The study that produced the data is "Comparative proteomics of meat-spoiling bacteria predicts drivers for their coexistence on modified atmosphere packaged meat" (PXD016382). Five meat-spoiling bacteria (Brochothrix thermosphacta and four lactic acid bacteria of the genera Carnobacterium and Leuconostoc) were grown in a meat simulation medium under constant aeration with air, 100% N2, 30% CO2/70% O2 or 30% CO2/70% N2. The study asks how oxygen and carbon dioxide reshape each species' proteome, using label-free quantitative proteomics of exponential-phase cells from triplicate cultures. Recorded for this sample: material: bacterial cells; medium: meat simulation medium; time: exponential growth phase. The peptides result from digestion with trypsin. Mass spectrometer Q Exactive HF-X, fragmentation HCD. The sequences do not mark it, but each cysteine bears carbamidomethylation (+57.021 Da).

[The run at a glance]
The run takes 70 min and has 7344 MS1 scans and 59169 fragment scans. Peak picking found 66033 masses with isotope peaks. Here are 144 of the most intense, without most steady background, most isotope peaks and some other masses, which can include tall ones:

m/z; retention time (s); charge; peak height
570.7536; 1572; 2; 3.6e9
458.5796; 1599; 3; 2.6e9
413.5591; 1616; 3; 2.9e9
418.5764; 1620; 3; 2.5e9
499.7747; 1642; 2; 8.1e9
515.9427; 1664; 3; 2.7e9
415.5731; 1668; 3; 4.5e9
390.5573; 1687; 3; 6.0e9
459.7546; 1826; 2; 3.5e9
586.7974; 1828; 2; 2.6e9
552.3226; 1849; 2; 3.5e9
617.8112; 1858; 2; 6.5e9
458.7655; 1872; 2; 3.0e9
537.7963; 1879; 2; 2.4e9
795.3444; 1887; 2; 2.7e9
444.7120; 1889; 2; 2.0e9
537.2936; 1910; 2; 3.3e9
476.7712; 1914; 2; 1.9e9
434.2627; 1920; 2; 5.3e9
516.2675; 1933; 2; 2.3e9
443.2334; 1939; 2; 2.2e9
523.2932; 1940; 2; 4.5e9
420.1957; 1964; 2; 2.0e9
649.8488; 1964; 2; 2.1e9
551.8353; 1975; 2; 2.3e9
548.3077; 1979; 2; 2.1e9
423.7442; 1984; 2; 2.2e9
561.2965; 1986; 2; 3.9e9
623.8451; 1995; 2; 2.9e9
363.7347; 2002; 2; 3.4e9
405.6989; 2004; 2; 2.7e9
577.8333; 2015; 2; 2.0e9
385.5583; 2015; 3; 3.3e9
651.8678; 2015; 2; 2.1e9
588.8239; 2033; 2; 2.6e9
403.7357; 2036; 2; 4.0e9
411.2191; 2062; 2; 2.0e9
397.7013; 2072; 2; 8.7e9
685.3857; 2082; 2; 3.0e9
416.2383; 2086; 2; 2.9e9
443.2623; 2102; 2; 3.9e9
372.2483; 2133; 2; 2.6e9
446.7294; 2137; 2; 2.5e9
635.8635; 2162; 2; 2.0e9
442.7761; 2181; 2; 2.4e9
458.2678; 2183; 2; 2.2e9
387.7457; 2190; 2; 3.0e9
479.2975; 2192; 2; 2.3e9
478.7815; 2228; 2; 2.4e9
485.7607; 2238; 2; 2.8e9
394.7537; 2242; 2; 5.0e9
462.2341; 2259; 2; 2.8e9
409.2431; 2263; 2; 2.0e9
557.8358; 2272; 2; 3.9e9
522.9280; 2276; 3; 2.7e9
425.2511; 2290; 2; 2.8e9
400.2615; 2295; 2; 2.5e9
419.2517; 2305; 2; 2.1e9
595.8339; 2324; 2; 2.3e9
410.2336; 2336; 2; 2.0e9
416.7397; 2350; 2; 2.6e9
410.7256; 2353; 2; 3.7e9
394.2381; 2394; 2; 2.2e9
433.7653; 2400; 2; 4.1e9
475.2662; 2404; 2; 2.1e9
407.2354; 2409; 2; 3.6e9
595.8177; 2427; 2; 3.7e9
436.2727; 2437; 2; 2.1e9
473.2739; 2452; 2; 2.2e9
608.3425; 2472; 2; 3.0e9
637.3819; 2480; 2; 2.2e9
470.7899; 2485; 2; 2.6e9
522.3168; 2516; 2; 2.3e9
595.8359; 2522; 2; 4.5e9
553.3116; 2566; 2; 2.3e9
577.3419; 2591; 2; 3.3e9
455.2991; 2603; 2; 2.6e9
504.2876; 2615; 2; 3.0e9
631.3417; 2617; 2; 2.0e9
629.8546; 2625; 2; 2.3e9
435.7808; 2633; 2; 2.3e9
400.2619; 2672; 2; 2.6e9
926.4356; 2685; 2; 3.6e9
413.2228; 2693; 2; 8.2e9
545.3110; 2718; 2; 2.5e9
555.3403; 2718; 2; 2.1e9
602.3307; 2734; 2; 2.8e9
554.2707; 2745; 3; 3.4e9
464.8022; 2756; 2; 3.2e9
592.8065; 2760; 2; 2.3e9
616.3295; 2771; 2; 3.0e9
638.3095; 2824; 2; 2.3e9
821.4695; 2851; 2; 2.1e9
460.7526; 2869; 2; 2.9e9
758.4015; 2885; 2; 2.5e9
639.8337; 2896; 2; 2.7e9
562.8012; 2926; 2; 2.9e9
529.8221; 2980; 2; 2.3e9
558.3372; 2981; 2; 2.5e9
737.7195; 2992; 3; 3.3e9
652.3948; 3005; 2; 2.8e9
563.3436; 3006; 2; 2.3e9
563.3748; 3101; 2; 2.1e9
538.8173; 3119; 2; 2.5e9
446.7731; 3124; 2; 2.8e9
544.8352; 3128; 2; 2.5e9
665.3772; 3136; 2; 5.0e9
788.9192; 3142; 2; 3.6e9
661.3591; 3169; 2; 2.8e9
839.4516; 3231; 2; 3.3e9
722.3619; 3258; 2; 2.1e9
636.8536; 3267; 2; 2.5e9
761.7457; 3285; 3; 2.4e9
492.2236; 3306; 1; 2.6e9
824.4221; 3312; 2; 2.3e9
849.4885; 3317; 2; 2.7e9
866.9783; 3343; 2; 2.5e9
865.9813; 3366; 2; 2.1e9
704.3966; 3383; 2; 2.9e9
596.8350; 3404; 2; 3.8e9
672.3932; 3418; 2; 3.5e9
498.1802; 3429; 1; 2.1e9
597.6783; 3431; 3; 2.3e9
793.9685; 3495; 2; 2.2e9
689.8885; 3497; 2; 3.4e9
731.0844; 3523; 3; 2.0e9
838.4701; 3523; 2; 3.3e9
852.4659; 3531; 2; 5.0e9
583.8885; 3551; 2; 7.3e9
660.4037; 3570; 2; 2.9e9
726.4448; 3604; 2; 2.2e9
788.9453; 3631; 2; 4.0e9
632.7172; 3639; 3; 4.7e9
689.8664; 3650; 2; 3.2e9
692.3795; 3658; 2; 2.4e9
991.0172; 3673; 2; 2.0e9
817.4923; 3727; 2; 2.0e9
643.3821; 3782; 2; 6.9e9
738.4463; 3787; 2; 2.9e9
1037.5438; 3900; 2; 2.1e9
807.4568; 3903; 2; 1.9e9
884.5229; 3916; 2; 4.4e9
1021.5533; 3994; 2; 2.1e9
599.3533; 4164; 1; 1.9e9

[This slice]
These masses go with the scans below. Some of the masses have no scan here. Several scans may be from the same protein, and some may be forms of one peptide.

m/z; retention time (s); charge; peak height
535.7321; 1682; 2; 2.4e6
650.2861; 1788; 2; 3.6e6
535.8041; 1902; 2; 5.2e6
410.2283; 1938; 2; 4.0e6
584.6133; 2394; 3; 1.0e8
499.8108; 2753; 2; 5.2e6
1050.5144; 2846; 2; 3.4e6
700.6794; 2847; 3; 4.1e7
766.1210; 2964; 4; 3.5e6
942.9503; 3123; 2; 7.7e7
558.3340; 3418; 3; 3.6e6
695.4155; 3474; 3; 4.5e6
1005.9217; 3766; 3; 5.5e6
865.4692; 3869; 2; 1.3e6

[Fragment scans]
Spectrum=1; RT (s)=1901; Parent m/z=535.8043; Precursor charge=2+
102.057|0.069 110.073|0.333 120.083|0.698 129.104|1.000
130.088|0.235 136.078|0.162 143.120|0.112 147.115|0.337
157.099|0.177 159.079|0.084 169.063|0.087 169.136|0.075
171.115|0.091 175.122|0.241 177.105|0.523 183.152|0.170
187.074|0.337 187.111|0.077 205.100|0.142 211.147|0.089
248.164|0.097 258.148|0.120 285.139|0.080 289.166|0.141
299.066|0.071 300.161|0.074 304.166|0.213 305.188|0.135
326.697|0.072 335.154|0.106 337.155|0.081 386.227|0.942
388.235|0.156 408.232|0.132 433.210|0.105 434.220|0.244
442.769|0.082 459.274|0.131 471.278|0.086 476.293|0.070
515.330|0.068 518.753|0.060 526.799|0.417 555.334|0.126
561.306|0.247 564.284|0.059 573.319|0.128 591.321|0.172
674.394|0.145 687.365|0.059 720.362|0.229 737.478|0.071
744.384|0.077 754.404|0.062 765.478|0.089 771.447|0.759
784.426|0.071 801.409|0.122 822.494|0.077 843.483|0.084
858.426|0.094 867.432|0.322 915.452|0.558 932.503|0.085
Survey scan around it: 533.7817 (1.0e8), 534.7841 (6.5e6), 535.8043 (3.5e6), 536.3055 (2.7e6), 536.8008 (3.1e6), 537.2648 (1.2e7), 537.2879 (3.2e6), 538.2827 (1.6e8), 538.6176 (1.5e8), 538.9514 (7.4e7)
Best match: EGLPLKEER [99%]
Source protein: 5-methyltetrahydropteroyltriglutamate--homocysteine methyltransferase (metE, A0A1D2LUW5)
Annotation: {"175.122": "y1", "304.166": "y2", "433.210": "y3", "561.306": "y4", "674.394": "y5", "771.447": "y6", "386.227": "y6^2+", "442.769": "y7^2+", "471.278": "y8^2+", "187.074": "b2", "300.161": "b3", "169.063": "b2-H2O", "102.057": "a1", "159.079": "a2", "526.799": "prec-H2O^2+"}
Probably mixed in: LREGVPIGTK (2+), giving y1 147.115, y2 248.164, y3 305.188, y5 515.330, b5 555.334, b7 765.478, b8 822.494

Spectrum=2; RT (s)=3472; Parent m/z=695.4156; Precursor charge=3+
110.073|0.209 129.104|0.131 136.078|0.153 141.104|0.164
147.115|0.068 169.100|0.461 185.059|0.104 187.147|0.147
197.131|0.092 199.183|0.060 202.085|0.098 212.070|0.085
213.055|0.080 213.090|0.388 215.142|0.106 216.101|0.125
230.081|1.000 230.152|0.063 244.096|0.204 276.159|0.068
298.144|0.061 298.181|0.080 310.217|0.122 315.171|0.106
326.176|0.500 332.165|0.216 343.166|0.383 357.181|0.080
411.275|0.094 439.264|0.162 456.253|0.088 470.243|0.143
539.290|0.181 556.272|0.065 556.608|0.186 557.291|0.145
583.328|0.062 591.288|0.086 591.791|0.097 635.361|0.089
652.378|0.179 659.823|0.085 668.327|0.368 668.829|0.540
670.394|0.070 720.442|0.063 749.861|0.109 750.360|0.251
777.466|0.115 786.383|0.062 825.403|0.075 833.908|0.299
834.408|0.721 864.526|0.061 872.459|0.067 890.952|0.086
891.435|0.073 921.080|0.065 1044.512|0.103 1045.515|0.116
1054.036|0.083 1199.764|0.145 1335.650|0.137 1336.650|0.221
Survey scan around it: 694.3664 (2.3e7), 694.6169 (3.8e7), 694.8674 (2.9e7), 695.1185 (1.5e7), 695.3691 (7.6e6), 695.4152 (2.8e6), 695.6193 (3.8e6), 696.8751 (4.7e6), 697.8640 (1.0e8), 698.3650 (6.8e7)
Best match: NELGLETKPVILGPISYLK [90%]
Source protein: 5-methyltetrahydropteroyltriglutamate--homocysteine methyltransferase (metE, A0A1D2LUW5)
Annotation: {"147.115": "y1", "720.442": "y6", "777.466": "y7", "1199.764": "y11", "864.526": "y16^2+", "921.080": "y17^2+", "244.096": "b2", "357.181": "b3", "129.104": "y1-H2O", "216.101": "a2", "136.078": "Y immonium"}
Probably mixed in: DNILTLPDILPAYPGHGDSTTIGHEK (4+), giving b2 230.081, y2 276.159, b3 343.166, b4 456.253, y4 470.243, y5 583.328, y8 872.459, y10 1044.512, y13 1335.650

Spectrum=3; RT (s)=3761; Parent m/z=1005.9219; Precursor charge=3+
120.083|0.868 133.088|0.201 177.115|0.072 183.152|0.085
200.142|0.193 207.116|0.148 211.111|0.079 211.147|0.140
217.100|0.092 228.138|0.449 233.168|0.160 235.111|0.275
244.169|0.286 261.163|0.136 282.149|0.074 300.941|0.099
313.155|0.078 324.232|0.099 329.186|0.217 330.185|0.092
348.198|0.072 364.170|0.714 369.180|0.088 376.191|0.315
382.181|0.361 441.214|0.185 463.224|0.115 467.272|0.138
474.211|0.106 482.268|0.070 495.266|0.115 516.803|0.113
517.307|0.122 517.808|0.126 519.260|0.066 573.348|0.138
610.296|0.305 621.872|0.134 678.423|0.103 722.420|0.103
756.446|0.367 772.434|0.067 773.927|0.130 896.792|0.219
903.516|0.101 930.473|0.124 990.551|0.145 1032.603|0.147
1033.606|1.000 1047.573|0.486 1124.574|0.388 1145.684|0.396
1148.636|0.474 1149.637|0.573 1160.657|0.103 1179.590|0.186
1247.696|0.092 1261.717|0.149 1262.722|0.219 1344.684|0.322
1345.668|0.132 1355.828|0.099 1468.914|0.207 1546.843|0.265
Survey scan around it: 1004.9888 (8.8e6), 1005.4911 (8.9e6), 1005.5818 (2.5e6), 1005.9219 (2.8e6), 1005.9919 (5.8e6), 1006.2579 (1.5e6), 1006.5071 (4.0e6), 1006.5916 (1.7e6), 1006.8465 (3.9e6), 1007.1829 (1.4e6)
Best match: ILLQHEALNLPLLPTTSIGSFPQSAVVR isolated at M+1 [90%]
Source protein: 5-methyltetrahydropteroyltriglutamate--homocysteine methyltransferase (metE, A0A1D2LUW5)
Annotation: {"756.446": "y7", "903.516": "y8", "990.551": "y9", "1047.573": "y10", "1160.657": "y11", "1247.696": "y12", "1546.843": "y15", "773.927": "y15^2+", "1032.603": "b9", "516.803": "b9^2+", "1145.684": "b10", "573.348": "b10^2+", "621.872": "b11^2+", "1355.828": "b12", "678.423": "b12^2+", "1468.914": "b13", "313.155": "int PQS", "324.232": "int LPL", "120.083": "F immonium", "517.307": "b9^2+ isotope", "517.808": "b9^2+ 2nd isotope", "1033.606": "b9 isotope"}

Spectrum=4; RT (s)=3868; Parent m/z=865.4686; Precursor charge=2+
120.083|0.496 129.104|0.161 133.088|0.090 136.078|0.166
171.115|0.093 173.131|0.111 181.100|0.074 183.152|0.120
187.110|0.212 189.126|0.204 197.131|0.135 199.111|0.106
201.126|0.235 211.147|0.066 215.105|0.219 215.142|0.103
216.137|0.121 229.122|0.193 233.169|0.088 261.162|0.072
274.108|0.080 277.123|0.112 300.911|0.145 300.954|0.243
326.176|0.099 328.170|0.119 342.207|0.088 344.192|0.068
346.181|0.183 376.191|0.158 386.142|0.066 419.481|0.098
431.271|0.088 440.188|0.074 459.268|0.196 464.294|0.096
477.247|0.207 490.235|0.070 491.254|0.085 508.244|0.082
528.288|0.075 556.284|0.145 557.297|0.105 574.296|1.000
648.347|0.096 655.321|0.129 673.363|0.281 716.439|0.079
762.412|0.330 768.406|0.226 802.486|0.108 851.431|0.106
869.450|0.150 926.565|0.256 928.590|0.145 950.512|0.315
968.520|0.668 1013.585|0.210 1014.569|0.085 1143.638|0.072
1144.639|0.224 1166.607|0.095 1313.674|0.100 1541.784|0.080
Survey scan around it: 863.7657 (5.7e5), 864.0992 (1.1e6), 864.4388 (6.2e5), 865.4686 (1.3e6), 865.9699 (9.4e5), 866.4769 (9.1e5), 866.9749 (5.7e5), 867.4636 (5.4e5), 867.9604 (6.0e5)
Best match: SKYEFLTVPTFIDVA [99%]
Source protein: Glutaredoxin (BTBSAS_140013, A0A1D2K7X3)
Annotation: {"189.126": "y2", "762.412": "y7", "216.137": "b2", "508.244": "b4", "655.321": "b5", "768.406": "b6", "869.450": "b7", "968.520": "b8", "1166.607": "b10", "1313.674": "b11", "1541.784": "b13", "171.115": "y2-H2O", "199.111": "b2-NH3", "490.235": "b4-H2O", "851.431": "b7-H2O", "950.512": "b8-H2O", "648.347": "b11-H2O^2+", "328.170": "int PTF-H2O", "346.181": "int PTF", "376.191": "int FID", "440.188": "int YEF", "459.268": "int PTFI", "491.254": "int EFLT", "574.296": "int PTFID", "673.363": "int PTFIDV", "120.083": "F immonium", "136.078": "Y immonium"}

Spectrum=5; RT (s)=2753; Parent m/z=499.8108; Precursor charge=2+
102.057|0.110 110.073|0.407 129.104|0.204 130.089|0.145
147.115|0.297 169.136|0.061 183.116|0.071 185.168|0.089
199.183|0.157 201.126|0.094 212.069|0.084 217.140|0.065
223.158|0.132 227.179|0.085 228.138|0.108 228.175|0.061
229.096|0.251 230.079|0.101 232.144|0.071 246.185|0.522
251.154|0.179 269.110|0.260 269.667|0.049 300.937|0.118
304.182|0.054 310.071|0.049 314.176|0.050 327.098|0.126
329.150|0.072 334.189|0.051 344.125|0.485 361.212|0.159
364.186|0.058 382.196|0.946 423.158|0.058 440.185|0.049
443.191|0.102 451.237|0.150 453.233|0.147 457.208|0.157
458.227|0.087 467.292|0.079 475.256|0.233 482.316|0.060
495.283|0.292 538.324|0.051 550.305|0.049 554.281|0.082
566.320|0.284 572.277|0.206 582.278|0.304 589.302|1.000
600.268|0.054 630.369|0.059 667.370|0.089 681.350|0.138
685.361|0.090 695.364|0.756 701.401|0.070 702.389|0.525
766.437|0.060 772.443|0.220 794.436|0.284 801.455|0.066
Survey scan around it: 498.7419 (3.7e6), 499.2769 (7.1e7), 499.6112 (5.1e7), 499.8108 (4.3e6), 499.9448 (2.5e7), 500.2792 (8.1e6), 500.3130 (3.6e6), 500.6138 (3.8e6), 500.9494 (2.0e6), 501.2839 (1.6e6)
Best match: ILAAGIIDGR [90%]
Source protein: 5-methyltetrahydropteroyltriglutamate--homocysteine methyltransferase (metE, A0A1D2LUW5)
Annotation: {"232.144": "y2", "630.369": "y6", "701.401": "y7", "772.443": "y8", "227.179": "b2", "199.183": "a2"}
Probably mixed in: IMHIAEVLNNDVK (3+), giving y1 147.115, y2 246.185, y3 361.212, b3 382.196, y4 475.256, b4 495.283, b5 566.320, y5 589.302, b6 695.364, y6 702.389, b7 794.436, y7 801.455

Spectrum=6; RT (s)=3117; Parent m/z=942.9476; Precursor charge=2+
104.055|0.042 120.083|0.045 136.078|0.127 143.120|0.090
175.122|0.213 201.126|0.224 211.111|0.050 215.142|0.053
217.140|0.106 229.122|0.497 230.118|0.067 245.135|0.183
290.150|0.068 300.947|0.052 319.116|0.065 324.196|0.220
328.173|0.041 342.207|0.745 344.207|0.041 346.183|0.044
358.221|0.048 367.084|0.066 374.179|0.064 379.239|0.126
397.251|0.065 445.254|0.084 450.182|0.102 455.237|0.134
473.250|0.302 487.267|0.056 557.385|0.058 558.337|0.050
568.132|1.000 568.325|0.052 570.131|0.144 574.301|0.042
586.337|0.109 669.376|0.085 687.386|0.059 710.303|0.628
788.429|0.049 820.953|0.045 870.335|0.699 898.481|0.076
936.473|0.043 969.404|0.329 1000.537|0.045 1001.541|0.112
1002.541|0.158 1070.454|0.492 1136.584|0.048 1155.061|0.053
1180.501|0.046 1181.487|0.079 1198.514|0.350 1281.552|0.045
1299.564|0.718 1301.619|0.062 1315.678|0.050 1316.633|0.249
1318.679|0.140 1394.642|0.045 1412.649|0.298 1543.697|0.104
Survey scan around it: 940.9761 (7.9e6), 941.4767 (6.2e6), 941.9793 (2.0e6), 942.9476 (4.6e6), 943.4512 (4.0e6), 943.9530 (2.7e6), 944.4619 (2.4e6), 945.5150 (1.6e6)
Best match: EVLMLTQTVCPYCDR [99%]
Source protein: Glutaredoxin (BTBSAS_140013, A0A1D2K7X3)
Annotation: {"175.122": "y1", "290.150": "y2", "450.182": "y3", "710.303": "y5", "870.335": "y6", "969.404": "y7", "1070.454": "y8", "1198.514": "y9", "1299.564": "y10", "1412.649": "y11", "1543.697": "y12", "229.122": "b2", "342.207": "b3", "473.250": "b4", "586.337": "b5", "687.386": "b6", "1180.501": "y9-H2O", "1181.487": "y9-NH3", "1281.552": "y10-H2O", "1394.642": "y11-H2O", "211.111": "b2-H2O", "324.196": "b3-H2O", "455.237": "b4-H2O", "568.325": "b5-H2O", "669.376": "b6-H2O", "898.481": "b8-H2O", "201.126": "a2", "445.254": "a4", "558.337": "a5", "215.142": "int LT", "217.140": "int LM-CO", "230.118": "int TQ", "245.135": "int LM", "328.173": "int MLT-H2O", "344.207": "int VLM", "346.183": "int MLT", "358.221": "int LML", "104.055": "M immonium", "136.078": "Y immonium"}

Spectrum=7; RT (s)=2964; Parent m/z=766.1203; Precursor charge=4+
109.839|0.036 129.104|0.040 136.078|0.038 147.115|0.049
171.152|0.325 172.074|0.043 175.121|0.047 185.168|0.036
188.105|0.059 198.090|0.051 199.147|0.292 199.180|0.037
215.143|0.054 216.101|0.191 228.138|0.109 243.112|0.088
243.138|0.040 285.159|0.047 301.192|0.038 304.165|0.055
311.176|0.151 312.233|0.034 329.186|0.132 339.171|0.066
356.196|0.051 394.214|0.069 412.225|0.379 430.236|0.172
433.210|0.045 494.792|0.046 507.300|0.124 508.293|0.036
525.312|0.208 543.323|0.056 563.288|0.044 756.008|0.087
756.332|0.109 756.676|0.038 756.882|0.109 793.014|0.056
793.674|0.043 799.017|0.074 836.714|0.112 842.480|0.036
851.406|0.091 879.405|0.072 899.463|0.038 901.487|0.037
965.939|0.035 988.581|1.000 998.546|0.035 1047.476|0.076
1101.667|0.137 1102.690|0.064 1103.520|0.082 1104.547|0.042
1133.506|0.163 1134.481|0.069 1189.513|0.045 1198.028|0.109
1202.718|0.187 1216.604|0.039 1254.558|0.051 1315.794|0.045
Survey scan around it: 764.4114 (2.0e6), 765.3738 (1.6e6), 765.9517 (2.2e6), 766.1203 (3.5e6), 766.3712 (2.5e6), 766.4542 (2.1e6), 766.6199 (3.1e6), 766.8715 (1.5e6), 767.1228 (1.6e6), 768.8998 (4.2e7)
Best match: VVLNGALEGDYNDHIEFINREDDEER [90%]
Source protein: Glutaredoxin (BTBSAS_140013, A0A1D2K7X3)
Annotation: {"175.121": "y1", "304.165": "y2", "433.210": "y3", "851.406": "y13^2+", "965.939": "y15^2+", "1047.476": "y16^2+", "1133.506": "y18^2+", "756.008": "y18^3+", "1198.028": "y19^2+", "799.017": "y19^3+", "1254.558": "y20^2+", "836.714": "y20^3+", "879.405": "y22^3+", "199.147": "b2", "312.233": "b3", "1189.513": "y19-NH3^2+", "171.152": "a2", "243.112": "int NGA", "285.159": "int LNG", "356.196": "int LNGA", "136.078": "Y immonium"}
Probably mixed in: NTLTLPASTTVTAIK (2+), giving y1 147.115, b2 216.101, b3 329.186, b4 430.236, b5 543.323, y10 988.581, y11 1101.667, y12 1202.718, y13 1315.794

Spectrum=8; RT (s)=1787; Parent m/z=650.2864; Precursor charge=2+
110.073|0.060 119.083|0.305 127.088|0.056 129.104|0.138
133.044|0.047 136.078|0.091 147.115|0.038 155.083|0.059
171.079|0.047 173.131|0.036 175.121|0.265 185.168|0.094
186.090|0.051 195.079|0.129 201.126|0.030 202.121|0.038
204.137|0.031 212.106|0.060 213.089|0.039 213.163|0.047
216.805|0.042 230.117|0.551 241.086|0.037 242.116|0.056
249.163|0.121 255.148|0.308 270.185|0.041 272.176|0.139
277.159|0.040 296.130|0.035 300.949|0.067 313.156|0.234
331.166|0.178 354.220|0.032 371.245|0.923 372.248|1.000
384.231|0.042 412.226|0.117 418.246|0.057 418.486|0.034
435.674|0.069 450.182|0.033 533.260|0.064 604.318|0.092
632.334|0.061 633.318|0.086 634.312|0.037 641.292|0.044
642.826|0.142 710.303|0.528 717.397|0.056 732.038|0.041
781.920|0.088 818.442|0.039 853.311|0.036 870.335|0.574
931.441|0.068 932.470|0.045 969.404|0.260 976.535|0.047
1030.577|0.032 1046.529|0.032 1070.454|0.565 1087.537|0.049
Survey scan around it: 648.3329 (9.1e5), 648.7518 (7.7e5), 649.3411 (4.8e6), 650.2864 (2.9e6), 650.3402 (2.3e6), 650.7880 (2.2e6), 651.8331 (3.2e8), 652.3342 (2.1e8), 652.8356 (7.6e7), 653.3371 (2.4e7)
Compared with scan 6, the neutral mass is about 585.32 Da lighter. Shared peaks include scan 6's y1, y3, y5, y6, y7 and y8.
Best match: TQTVCPYCDR [99%]
Source protein: Glutaredoxin (BTBSAS_140013, A0A1D2K7X3)
Annotation: {"175.121": "y1", "450.182": "y3", "710.303": "y5", "870.335": "y6", "435.674": "y6^2+", "969.404": "y7", "1070.454": "y8", "230.117": "b2", "331.166": "b3", "853.311": "y6-NH3", "212.106": "b2-H2O", "213.089": "b2-NH3", "313.156": "b3-H2O", "412.226": "b4-H2O", "202.121": "a2", "173.131": "int TV-CO", "201.126": "int TV", "133.044": "C(cam) immonium", "136.078": "Y immonium"}

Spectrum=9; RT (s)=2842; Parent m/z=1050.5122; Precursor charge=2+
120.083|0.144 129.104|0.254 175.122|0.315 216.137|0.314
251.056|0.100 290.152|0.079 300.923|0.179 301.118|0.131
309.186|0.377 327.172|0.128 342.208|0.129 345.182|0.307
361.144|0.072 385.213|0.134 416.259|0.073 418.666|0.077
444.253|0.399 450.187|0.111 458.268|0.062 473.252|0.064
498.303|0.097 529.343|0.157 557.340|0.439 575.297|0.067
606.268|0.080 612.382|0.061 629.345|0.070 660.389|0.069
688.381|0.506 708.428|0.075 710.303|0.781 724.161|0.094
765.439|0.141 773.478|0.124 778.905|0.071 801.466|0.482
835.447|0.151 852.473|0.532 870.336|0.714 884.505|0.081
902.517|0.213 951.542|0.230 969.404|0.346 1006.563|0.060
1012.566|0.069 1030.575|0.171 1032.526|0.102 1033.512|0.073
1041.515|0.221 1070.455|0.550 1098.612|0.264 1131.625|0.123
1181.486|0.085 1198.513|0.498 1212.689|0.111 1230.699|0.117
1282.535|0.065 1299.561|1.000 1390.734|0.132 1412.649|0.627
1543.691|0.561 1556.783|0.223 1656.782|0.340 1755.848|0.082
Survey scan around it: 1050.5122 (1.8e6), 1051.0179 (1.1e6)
Compared with scan 6, this peptide measures about 215.13 Da heavier. The peaks in common include that scan's y5, y6, y7, y8, y9, y10, y11 and y12. Moved by the same mass: that scan's b2 to 444.253 (b4 here), b3 to 557.340 (b5 here), b4 to 688.381 (b6 here), b5 to 801.466 (b7 here), b6 to 902.517 (b8 here).
Best match: SKEVLMLTQTVCPYCDR [99%]
Source protein: Glutaredoxin (BTBSAS_140013, A0A1D2K7X3)
Annotation: {"175.122": "y1", "290.152": "y2", "450.187": "y3", "710.303": "y5", "870.336": "y6", "969.404": "y7", "1070.455": "y8", "1198.513": "y9", "1299.561": "y10", "1412.649": "y11", "1543.691": "y12", "1656.782": "y13", "1755.848": "y14", "216.137": "b2", "345.182": "b3", "444.253": "b4", "557.340": "b5", "688.381": "b6", "801.466": "b7", "902.517": "b8", "1030.575": "b9", "1131.625": "b10", "1230.699": "b11", "1390.734": "b12", "1181.486": "y9-NH3", "1282.535": "y10-NH3", "327.172": "b3-H2O", "884.505": "b8-H2O", "1012.566": "b9-H2O", "1212.689": "b11-H2O", "416.259": "a4", "529.343": "a5", "660.389": "a6", "1041.515": "prec-H2O^2+", "342.208": "int EVL", "473.252": "int EVLM"}

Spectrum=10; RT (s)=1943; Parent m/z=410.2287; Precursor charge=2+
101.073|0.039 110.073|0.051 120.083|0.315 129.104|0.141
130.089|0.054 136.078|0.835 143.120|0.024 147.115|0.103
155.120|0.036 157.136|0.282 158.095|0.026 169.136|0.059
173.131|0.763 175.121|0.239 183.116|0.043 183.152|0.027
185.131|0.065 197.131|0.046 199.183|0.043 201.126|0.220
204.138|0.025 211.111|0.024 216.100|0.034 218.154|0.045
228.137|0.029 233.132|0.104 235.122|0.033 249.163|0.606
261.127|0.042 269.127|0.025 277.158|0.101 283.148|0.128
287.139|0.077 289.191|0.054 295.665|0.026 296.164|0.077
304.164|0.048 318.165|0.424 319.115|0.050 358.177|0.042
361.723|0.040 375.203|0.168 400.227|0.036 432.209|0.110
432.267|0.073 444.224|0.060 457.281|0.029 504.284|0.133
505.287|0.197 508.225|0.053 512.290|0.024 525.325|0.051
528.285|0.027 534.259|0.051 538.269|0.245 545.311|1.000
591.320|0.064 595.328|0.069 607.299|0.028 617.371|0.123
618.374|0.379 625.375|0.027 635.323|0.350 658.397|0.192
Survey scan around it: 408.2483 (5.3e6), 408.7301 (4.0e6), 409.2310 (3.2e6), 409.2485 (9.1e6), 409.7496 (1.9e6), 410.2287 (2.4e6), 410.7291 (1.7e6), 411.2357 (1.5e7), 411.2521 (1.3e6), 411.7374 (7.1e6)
Best match: ALPYAER [90%]
Source protein: 5-methyltetrahydropteroyltriglutamate--homocysteine methyltransferase (metE, A0A1D2LUW5)
Annotation: {"175.121": "y1", "304.164": "y2", "375.203": "y3", "538.269": "y4", "635.323": "y5", "318.165": "y5^2+", "185.131": "b2", "158.095": "y1-NH3", "287.139": "y2-NH3", "358.177": "y3-NH3", "261.127": "y4-NH3^2+", "157.136": "a2", "136.078": "Y immonium"}

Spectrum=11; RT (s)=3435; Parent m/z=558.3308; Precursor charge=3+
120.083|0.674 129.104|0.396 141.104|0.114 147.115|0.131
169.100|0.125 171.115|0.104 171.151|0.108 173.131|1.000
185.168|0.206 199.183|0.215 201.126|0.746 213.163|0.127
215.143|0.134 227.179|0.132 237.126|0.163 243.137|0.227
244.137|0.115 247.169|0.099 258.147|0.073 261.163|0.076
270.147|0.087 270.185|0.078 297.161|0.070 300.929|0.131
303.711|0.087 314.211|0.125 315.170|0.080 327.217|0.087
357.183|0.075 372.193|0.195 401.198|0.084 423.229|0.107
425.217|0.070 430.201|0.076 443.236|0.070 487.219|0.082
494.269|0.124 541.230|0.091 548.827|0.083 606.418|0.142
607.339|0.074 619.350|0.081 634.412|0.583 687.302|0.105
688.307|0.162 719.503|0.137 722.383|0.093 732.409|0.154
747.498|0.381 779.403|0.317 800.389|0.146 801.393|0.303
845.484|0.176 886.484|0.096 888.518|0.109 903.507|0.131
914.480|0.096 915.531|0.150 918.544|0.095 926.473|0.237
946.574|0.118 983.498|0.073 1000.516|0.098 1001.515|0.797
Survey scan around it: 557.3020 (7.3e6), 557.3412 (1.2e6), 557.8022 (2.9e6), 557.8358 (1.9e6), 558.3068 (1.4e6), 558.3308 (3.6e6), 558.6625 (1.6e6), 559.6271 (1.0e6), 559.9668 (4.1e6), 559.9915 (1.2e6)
Best match: AVRPPLIFGDIAFEK [90%]
Source protein: 5-methyltetrahydropteroyltriglutamate--homocysteine methyltransferase (metE, A0A1D2LUW5)
Annotation: {"147.115": "y1", "423.229": "y3", "494.269": "y4", "722.383": "y6", "779.403": "y7", "926.473": "y8", "171.115": "b2", "327.217": "b3", "634.412": "b6", "747.498": "b7", "129.104": "y1-H2O", "258.147": "y2-H2O", "606.418": "a6", "719.503": "a7", "357.183": "int GDIA", "120.083": "F immonium"}

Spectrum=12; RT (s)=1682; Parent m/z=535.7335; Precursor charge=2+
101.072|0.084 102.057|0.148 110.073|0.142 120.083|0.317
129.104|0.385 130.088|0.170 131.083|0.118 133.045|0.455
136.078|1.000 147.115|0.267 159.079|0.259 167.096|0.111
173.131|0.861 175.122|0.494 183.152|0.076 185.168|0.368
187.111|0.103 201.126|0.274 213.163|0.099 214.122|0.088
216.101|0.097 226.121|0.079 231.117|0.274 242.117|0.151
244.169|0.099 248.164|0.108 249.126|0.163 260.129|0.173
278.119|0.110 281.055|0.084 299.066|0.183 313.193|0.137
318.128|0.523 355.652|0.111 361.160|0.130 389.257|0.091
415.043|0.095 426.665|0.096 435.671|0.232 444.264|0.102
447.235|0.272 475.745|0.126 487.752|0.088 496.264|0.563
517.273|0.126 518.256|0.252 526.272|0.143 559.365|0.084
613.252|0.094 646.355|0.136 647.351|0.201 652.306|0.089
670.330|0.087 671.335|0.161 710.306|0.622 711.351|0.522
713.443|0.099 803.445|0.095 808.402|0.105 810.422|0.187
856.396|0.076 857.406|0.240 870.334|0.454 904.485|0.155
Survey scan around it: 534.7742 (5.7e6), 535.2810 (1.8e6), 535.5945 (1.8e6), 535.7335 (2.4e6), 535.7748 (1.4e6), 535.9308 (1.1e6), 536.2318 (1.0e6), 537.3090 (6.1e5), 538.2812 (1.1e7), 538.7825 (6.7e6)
Relative to scan 8, the neutral mass is about 229.11 Da lighter. Recurring here: scan 8's y1, y5, y6 and y6^2+.
Best match: TVCPYCDR [95%]
Source protein: Glutaredoxin (BTBSAS_140013, A0A1D2K7X3)
Annotation: {"175.122": "y1", "613.252": "y4", "710.306": "y5", "355.652": "y5^2+", "870.334": "y6", "435.671": "y6^2+", "201.126": "b2", "361.160": "b3", "426.665": "y6-H2O^2+", "173.131": "a2", "133.045": "C(cam) immonium", "136.078": "Y immonium"}

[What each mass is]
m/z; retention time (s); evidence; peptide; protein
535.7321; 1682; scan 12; TVCPYCDR; Glutaredoxin (A0A1D2K7X3)
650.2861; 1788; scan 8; TQTVCPYCDR; Glutaredoxin (A0A1D2K7X3)
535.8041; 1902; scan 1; EGLPLKEER; metE
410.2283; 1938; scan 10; ALPYAER; metE
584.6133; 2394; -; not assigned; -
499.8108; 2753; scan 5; ILAAGIIDGR; metE
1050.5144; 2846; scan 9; SKEVLMLTQTVCPYCDR; Glutaredoxin (A0A1D2K7X3)
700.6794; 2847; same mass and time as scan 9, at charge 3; SKEVLMLTQTVCPYCDR; Glutaredoxin (A0A1D2K7X3)
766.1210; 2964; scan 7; VVLNGALEGDYNDHIEFINREDDEER; Glutaredoxin (A0A1D2K7X3)
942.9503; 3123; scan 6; EVLMLTQTVCPYCDR; Glutaredoxin (A0A1D2K7X3)
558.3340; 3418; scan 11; AVRPPLIFGDIAFEK; metE
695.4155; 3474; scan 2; NELGLETKPVILGPISYLK; metE
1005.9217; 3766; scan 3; ILLQHEALNLPLLPTTSIGSFPQSAVVR isolated at M+1; metE
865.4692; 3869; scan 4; SKYEFLTVPTFIDVA; Glutaredoxin (A0A1D2K7X3)

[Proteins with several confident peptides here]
- Scans 1, 2, 3, 5, 10 and 11: 6 peptides of 5-methyltetrahydropteroyltriglutamate--homocysteine methyltransferase (metE, A0A1D2LUW5). These scans cover residues 148-166, 285-294, 413-447, 522-536 and 611-619 of its 761 residues.
- Scans 4, 6, 7, 8, 9 and 12: 6 peptides of Glutaredoxin (BTBSAS_140013, A0A1D2K7X3). These scans cover residues 2-18, 21-46 and 52-66 of its 89 residues.